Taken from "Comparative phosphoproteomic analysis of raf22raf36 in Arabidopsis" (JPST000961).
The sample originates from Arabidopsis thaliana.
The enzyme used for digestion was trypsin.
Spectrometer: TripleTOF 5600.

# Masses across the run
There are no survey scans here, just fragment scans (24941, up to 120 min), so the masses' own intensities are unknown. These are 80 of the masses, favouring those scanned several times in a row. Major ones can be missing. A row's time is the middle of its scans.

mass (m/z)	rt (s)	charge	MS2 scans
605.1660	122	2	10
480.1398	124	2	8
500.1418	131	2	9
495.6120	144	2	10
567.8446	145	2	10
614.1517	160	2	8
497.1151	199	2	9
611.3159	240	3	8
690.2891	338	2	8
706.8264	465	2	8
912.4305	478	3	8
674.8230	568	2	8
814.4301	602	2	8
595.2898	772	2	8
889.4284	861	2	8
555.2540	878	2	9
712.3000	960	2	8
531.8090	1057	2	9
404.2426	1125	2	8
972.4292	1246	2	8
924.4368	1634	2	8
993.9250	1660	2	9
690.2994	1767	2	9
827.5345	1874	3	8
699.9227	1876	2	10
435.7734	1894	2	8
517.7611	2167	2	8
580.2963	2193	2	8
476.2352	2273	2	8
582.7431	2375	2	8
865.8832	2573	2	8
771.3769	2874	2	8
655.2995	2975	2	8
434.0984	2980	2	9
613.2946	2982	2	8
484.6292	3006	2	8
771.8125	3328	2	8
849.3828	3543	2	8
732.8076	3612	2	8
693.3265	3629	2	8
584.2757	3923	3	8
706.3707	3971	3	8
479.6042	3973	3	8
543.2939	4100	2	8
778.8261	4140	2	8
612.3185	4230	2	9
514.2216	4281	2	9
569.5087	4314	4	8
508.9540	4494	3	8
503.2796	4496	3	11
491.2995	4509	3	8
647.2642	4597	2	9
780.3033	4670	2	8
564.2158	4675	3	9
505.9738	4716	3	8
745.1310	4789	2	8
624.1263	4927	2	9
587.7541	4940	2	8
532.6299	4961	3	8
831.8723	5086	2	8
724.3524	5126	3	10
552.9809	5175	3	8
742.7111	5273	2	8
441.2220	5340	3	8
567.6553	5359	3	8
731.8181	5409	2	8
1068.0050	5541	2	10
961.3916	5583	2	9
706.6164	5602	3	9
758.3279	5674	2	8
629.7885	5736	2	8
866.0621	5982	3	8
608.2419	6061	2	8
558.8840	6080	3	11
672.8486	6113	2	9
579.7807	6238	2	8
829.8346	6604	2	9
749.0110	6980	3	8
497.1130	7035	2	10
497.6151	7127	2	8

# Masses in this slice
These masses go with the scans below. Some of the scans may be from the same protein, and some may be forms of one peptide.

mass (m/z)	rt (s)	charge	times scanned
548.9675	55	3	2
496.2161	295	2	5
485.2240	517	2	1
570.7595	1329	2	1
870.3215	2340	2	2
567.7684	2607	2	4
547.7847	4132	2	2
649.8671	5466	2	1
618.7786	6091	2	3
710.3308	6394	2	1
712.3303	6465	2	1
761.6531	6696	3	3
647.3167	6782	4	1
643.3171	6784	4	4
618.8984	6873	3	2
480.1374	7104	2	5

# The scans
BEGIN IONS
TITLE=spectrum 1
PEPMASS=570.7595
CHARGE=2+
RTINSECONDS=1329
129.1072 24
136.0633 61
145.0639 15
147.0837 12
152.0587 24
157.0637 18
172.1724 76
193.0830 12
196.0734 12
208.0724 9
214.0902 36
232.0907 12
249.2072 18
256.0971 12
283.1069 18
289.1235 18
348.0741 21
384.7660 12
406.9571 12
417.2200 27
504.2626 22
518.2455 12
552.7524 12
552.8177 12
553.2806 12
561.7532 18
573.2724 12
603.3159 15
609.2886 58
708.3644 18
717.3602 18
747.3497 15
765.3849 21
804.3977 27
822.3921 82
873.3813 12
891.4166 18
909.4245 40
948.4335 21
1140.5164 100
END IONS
Ranking:
1. GSSSGGVKSSGGSS (confident)
From: Keratin, type II cytoskeletal 1 (KRT1, P04264, Homo sapiens) (or a close relative), a common contaminant
Identified fragments: 193.08: y2 +SS; 609.29: y7; 708.36: y8 +V; 765.38: y9 +G; 822.39: y10 +G; 909.42: y11 +S; 232.09: b3 +GSS; 747.35: b9; 891.42: b11 +SG; 948.43: b12 +G; 518.25: b13(2+) +S; 804.40: y10-H2O; 561.75: p-H2O(2+); 1140.52: p

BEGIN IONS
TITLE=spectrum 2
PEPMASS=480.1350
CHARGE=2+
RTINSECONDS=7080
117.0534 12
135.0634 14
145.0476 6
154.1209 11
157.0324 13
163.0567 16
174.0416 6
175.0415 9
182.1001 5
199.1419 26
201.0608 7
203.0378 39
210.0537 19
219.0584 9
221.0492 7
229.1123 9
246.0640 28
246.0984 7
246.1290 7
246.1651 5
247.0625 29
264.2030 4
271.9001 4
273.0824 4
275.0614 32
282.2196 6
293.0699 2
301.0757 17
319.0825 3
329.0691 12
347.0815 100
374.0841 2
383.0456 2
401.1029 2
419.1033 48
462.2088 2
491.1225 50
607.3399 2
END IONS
Ranking: unassigned

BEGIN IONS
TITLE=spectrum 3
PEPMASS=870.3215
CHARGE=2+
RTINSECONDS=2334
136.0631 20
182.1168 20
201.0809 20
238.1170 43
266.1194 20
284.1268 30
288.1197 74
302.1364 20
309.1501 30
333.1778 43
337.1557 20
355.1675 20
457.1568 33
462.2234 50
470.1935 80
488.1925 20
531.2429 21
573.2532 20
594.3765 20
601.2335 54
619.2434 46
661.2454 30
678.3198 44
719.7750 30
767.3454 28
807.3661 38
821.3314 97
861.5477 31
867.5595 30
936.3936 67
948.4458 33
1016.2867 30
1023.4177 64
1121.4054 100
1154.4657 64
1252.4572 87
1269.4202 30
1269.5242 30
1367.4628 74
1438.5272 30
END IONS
Ranking:
1. EATADMSEEFS[Phospho]EGEK (confident)
From: Sucrose-phosphate synthase 1 (SPS1, Q94BT0)
Identified fragments: 333.18: y3 +GEK; 462.22: y4 +E; 1121.41: y9; 1252.46: y10 +M; 1367.46: y11 +D; 1438.53: y12 +A; 719.78: y12(2+); 302.14: b3 +EAT; 488.19: b5 +AD; 619.24: b6 +M; 531.24: y5-H3PO4; 678.32: y6-H3PO4; 807.37: y7-H3PO4; 936.39: y8-H3PO4; 1023.42: y9-H3PO4; 1154.47: y10-H3PO4; 1269.52: y11-H3PO4; 284.13: b3-H2O; 355.17: b4-H2O; 470.19: b5-H2O; 601.23: b6-H2O; 821.33: p-H3PO4(2+); 288.12: TAD internal

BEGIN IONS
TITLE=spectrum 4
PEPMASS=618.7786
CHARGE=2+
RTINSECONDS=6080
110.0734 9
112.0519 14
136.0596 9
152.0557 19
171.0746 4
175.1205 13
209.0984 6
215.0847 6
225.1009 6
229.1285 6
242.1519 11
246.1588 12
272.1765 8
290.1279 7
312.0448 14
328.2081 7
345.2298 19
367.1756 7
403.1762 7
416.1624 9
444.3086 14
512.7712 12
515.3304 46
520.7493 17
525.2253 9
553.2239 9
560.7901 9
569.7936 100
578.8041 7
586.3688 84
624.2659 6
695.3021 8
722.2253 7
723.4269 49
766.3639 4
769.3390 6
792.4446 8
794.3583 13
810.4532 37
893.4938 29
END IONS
Ranking:
1. GGMT[Phospho]SHAAVVAR (leaning)
2. GGMTS[Phospho]HAAVVAR (doubtful)
From: Pyruvate, phosphate dikinase 1, chloroplastic (PPDK, O23404)
Identified fragments, assuming the first: 175.12: y1 +R; 246.16: y2 +A; 345.23: y3 +V; 515.33: y5 +AV; 586.37: y6 +A; 723.43: y7 +H; 810.45: y8 +S; 722.23: b7; 229.13: y2-NH3; 792.44: y8-H2O; 893.49: y9-H3PO4; 512.77: y10-H3PO4(2+); 416.16: b5-H3PO4; 553.22: b6-H3PO4; 624.27: b7-H3PO4; 695.30: b8-H3PO4; 794.36: b9-H3PO4; 569.79: p-H3PO4(2+); 225.10: SH internal; 242.15: AAV internal; 367.18: SHAA internal; 110.07: imm(H)

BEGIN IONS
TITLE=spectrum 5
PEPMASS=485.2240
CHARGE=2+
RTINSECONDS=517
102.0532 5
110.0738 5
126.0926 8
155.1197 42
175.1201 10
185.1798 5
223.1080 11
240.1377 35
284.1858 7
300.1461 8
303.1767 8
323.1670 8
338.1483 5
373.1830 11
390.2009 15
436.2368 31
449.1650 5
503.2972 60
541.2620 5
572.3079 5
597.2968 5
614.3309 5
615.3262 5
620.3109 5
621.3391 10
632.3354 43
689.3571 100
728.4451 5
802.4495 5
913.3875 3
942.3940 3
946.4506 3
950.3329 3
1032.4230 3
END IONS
Ranking:
1. S[Phospho]IGELSQR (confident)
From: Chorismate synthase (CBE1, Q56YR0)
Identified fragments: 175.12: y1 +R; 303.18: y2 +Q; 503.30: y4 +LS; 632.34: y5 +E; 689.36: y6 +G; 802.45: y7 +I; 373.18: y3-NH3; 614.33: y5-H2O; 240.14: b3-H3PO4; 436.24: p-H3PO4(2+)

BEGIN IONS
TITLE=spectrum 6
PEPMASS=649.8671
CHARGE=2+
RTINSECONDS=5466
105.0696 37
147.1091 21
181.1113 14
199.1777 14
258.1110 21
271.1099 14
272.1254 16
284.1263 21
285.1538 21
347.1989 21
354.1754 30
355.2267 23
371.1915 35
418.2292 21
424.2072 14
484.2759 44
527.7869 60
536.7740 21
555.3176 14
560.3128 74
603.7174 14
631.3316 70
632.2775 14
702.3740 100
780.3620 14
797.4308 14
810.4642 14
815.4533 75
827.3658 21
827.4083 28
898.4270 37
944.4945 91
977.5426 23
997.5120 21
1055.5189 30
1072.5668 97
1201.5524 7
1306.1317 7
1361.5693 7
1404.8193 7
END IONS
Ranking:
1. LIQELAAAAAAEK (confident)
From: hypothetical protein (AT9943_LOCUS1391, A0A7G2DTK3)
Identified fragments: 347.20: y3 +AEK; 418.23: y4 +A; 560.31: y6 +AA; 631.33: y7 +A; 702.37: y8 +A; 815.45: y9 +L; 944.49: y10 +E; 1072.57: y11 +Q; 484.28: b4; 810.46: b8; 1055.52: y11-NH3; 527.79: y11-H2O(2+); 199.18: a2; 272.13: AAE internal; 285.15: AAAA internal; 371.19: IQE internal

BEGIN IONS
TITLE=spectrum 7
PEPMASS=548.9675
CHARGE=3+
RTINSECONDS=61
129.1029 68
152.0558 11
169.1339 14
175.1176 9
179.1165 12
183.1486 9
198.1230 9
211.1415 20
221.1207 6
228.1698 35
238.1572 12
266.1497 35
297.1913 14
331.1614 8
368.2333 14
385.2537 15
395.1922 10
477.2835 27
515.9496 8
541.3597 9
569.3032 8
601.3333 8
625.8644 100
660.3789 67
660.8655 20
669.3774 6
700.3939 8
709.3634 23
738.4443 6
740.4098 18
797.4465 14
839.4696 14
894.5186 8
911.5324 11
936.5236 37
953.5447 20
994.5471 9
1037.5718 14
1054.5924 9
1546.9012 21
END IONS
Ranking:
1. VKS[Phospho]PVTPVSERPIR (confident)
From: DEK domain-containing chromatin-associated protein 1 (DEK1, Q9SMM8)
Identified fragments: 175.12: y1 +R; 385.25: y3 +PI; 541.36: y4 +R; 953.54: y8; 477.28: y8(2+); 1054.59: y9 +T; 625.86: y11(2+) +PV; 709.36: y12(2+) +S[Phospho]; 228.17: b2 +VK; 395.19: b7(2+); 368.23: y3-NH3; 740.41: y6-NH3; 839.47: y7-NH3; 936.52: y8-NH3; 1037.57: y9-NH3; 660.38: y12-H3PO4(2+); 211.14: b2-NH3; 297.19: b3-H3PO4; 569.30: PVSER internal

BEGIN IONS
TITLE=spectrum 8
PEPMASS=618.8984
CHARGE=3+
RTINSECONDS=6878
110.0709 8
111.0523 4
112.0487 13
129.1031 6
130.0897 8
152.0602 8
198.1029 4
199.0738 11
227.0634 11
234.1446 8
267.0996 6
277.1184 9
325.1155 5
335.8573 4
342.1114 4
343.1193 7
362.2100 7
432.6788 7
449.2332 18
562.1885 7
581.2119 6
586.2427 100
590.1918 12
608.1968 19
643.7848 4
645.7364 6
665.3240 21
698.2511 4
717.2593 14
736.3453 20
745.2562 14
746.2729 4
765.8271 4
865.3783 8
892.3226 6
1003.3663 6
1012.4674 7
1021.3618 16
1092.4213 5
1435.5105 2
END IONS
Ranking:
1. [Acetyl]-S[Phospho]DDEHHFEASESGASK (confident)
From: Eukaryotic translation initiation factor 5A-2 (ELF5A-2, Q93VP3)
Identified fragments: 234.14: y2 +SK; 362.21: y4 +GA; 449.23: y5 +S; 736.35: y8 +ASE; 865.38: y9 +E; 1012.47: y10 +F; 643.78: y12(2+) +HH; 765.83: y14(2+) +DE; 129.10: y1-H2O; 227.06: b2-H3PO4; 608.20: b5-H3PO4; 745.26: b6-H3PO4; 892.32: b7-H3PO4; 1021.36: b8-H3PO4; 1092.42: b9-H3PO4; 698.25: b12-H3PO4(2+); 586.24: p-H3PO4(3+); 277.12: FE internal; 110.07: imm(H)

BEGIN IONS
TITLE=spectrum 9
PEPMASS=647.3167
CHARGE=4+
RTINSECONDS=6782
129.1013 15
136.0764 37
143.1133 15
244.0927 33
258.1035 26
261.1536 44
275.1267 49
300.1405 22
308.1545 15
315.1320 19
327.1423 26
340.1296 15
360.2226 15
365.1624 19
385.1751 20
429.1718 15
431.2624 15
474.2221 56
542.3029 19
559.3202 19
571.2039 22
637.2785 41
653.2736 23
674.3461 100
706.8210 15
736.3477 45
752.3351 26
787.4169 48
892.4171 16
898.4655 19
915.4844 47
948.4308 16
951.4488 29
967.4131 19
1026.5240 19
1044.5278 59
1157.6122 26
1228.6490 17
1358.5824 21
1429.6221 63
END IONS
Ranking: unassigned

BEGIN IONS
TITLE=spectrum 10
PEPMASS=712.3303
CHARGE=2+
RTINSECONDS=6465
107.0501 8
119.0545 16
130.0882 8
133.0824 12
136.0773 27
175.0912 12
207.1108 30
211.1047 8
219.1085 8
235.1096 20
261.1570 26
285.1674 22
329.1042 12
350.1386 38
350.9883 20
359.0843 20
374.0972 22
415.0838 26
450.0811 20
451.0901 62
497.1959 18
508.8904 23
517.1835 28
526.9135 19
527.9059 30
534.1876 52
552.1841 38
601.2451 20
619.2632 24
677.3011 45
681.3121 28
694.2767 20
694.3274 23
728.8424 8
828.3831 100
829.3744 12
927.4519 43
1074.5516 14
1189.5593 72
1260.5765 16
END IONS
Ranking:
1. YADFVFQEYGGK (confident)
From: Beta-glucosidase 23 (BGLU23, Q9SR37)
Identified fragments: 261.16: y3 +GGK; 681.31: y6 +QEY; 828.38: y7 +F; 927.45: y8 +V; 1189.56: y10 +DF; 1260.58: y11 +A; 235.11: b2 +YA; 350.14: b3 +D; 497.20: b4 +F; 130.09: y1-NH3; 207.11: a2; 136.08: imm(Y)

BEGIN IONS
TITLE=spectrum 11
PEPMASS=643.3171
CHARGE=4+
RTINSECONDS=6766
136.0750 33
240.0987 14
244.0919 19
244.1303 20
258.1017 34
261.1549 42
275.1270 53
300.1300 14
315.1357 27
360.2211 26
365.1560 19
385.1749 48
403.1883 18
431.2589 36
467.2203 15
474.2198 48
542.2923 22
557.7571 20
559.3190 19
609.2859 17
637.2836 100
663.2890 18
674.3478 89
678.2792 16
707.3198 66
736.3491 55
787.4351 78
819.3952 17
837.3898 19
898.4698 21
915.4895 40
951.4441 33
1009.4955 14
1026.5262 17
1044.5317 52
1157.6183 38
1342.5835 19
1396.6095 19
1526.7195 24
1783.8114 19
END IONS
Ranking:
1. HHQAYVTNYNNALEQLDQAVNK (confident)
From: Superoxide dismutase [Mn] 1, mitochondrial (MSD1, O81235)
Identified fragments: 261.15: y2 +NK; 360.22: y3 +V; 431.26: y4 +A; 559.32: y5 +Q; 674.35: y6 +D; 787.44: y7 +L; 915.49: y8 +Q; 1044.53: y9 +E; 1157.62: y10 +L; 275.13: b2 +HH; 403.19: b3 +Q; 474.22: b4 +A; 637.28: b5 +Y; 736.35: b6 +V; 837.39: b7 +T; 951.44: b8 +N; 557.76: b9(2+) +Y; 1342.58: b11 +NN; 707.32: b12(2+) +A; 1526.72: b13 +L; 1783.81: b15 +EQ; 244.13: y2-NH3; 542.29: y5-NH3; 898.47: y8-NH3; 1026.53: y9-H2O; 385.17: b3-H2O; 819.40: b7-H2O; 467.22: b8-H2O(2+); 663.29: b11-NH3(2+); 1396.61: b12-NH3; 609.29: a5; 244.09: DQ internal; 300.13: NNA internal; 136.08: imm(Y)

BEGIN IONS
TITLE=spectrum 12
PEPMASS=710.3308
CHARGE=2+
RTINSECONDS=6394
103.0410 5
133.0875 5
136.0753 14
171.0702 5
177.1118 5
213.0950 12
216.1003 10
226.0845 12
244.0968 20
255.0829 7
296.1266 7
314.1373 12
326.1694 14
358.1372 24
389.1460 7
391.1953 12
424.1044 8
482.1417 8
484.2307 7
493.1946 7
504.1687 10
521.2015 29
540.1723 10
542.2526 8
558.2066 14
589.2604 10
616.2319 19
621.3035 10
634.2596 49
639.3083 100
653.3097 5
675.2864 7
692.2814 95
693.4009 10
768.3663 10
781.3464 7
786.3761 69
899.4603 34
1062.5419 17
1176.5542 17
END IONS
Ranking:
1. NENYLFPDTIGH (confident)
From: hypothetical protein (AT9943_LOCUS12109, A0A7G2EQP0)
Identified fragments: 213.10: y2 +GH; 542.25: y5 +DTI; 639.31: y6 +P; 786.38: y7 +F; 899.46: y8 +L; 1062.54: y9 +Y; 1176.55: y10 +N; 653.31: y11(2+) +E; 244.10: b2 +NE; 358.14: b3 +N; 521.20: b4 +Y; 781.35: b6 +LF; 621.30: y6-H2O; 768.37: y7-H2O; 226.08: b2-H2O; 504.17: b4-NH3; 216.10: a2; 391.20: NYL internal; 136.08: imm(Y)

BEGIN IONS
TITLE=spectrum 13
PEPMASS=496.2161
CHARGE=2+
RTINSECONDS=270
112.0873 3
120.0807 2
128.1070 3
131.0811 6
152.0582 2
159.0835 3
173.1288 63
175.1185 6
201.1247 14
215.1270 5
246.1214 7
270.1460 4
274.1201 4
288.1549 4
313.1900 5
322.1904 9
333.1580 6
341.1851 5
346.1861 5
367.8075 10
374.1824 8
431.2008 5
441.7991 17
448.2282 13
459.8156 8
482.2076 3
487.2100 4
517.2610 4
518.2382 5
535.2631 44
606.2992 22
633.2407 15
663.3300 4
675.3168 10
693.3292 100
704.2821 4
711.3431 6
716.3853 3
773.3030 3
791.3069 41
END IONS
Ranking:
1. SLSASGS[Phospho]FR (fairly confident)
From: 6-phosphofructo-2-kinase/fructose-2,6-bisphosphatase (FKFBP, Q9MB58)
Identified fragments: 175.12: y1 +R; 322.19: y2 +F; 633.24: y5 +SGS[Phospho]; 704.28: y6 +A; 791.31: y7 +S; 201.12: b2 +SL; 288.15: b3 +S; 448.23: y4-H3PO4; 535.26: y5-H3PO4; 606.30: y6-H3PO4; 693.33: y7-H3PO4; 773.30: y7-H2O; 270.15: b3-H2O; 341.19: b4-H2O; 173.13: a2; 487.21: p-H2O(2+); 112.09: imm(R-NH3); 120.08: imm(F)

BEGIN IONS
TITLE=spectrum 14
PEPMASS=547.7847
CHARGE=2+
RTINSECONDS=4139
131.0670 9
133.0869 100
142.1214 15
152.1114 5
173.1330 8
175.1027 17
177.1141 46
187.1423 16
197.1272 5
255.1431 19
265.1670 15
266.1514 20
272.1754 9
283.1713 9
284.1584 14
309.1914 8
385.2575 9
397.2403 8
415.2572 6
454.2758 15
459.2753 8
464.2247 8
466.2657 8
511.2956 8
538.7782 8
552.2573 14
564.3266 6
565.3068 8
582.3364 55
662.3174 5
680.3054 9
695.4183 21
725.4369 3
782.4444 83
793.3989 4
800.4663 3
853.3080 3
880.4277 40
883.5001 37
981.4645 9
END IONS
Ranking:
1. LTSLQS[Phospho]LPR (confident)
From: Exocyst complex component SEC5A (SEC5A, Q8S3U9)
Identified fragments: 272.18: y2 +PR; 385.26: y3 +L; 552.26: y4 +S[Phospho]; 680.31: y5 +Q; 793.40: y6 +L; 880.43: y7 +S; 981.46: y8 +T; 415.26: b4; 255.14: y2-NH3; 454.28: y4-H3PO4; 582.34: y5-H3PO4; 695.42: y6-H3PO4; 782.44: y7-H3PO4; 883.50: y8-H3PO4; 197.13: b2-H2O; 284.16: b3-H2O; 397.24: b4-H2O; 187.14: a2; 538.78: p-H2O(2+)

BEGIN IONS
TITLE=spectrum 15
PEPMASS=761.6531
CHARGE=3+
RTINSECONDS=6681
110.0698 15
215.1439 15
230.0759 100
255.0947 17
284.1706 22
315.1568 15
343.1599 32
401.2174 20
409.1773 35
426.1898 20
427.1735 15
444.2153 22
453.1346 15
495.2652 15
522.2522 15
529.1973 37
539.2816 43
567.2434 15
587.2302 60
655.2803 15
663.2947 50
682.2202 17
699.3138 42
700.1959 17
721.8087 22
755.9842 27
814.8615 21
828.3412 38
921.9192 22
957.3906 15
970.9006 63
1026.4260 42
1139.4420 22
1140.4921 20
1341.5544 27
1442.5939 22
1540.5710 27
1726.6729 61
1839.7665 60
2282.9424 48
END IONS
Ranking:
1. DNLTLWTSDIS[Phospho]EEGGDDAHK (fairly confident)
2. DNLTLWTS[Phospho]DISEEGGDDAHK (doubtful)
From: phosphoenolpyruvate carboxylase (AT9943_LOCUS9249, A0A7G2EJX0)
Identified fragments, assuming the first: 284.17: y2 +HK; 699.31: y7; 828.34: y8 +E; 957.39: y9 +E; 1540.57: y14; 1726.67: y15 +W; 1839.77: y16 +L; 970.90: y17(2+) +T; 230.08: b2 +DN; 343.16: b3 +L; 444.22: b4 +T; 567.24: y5-H2O; 1026.43: y10-H3PO4; 1341.55: y13-H3PO4; 1442.59: y14-H3PO4; 721.81: y14-H3PO4(2+); 921.92: y17-H3PO4(2+); 539.28: b5-H2O; 755.98: p-NH3(3+); 2282.94: p; 401.22: TLW internal; 110.07: imm(H)

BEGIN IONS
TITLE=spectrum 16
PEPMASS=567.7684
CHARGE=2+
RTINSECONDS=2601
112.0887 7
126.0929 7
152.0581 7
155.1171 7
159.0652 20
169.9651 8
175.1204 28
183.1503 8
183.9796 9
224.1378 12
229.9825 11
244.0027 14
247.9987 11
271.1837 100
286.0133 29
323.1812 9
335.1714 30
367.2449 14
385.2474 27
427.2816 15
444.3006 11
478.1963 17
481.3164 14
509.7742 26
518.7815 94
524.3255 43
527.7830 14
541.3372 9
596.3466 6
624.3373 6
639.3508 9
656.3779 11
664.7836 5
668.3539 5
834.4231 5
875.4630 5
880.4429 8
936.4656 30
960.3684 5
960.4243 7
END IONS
Ranking:
1. [Gln->pyro-Glu]-QS[Phospho]SLDPIRR (doubtful)
2. [Gln->pyro-Glu]-QSS[Phospho]LDPIRR (doubtful)
From: Integrin-linked protein kinase 1 (ILK1, F4IS56), if the peptide is right
Identified fragments, assuming the first: 175.12: y1 +R; 444.30: y3 +IR; 271.18: y4(2+) +P; 656.38: y5 +D; 960.42: b8; 427.28: y3-NH3; 524.33: y4-NH3; 639.35: y5-NH3; 518.78: p-H3PO4(2+); 367.24: PIR internal; 112.09: imm(R-NH3)

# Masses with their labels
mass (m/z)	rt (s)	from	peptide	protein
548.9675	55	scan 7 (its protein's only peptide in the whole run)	VKS[Phospho]PVTPVSERPIR	DEK1 (rests on one peptide)
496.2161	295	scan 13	SLSASGS[Phospho]FR	FKFBP
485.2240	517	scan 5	S[Phospho]IGELSQR	CBE1
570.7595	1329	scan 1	GSSSGGVKSSGGSS	KRT1 of Homo sapiens (or a close relative), a contaminant
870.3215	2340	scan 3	EATADMSEEFS[Phospho]EGEK	SPS1
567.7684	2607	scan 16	[Gln->pyro-Glu]-QS[Phospho]SLDPIRR (only a guess)	ILK1, if the peptide is right
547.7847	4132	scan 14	LTSLQS[Phospho]LPR	SEC5A
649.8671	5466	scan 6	LIQELAAAAAAEK	hypothetical protein (A0A7G2DTK3)
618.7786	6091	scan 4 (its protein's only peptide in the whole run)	GGMT[Phospho]SHAAVVAR (site uncertain)	PPDK (rests on one peptide)
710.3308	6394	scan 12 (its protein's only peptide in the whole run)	NENYLFPDTIGH	hypothetical protein (A0A7G2EQP0) (rests on one peptide)
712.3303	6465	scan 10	YADFVFQEYGGK	BGLU23
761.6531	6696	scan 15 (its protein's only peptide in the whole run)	DNLTLWTSDIS[Phospho]EEGGDDAHK (site uncertain)	phosphoenolpyruvate carboxylase (A0A7G2EJX0) (rests on one peptide)
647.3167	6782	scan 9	not assigned	-
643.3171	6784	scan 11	HHQAYVTNYNNALEQLDQAVNK	MSD1
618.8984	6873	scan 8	[Acetyl]-S[Phospho]DDEHHFEASESGASK	ELF5A-2
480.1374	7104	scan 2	not assigned	-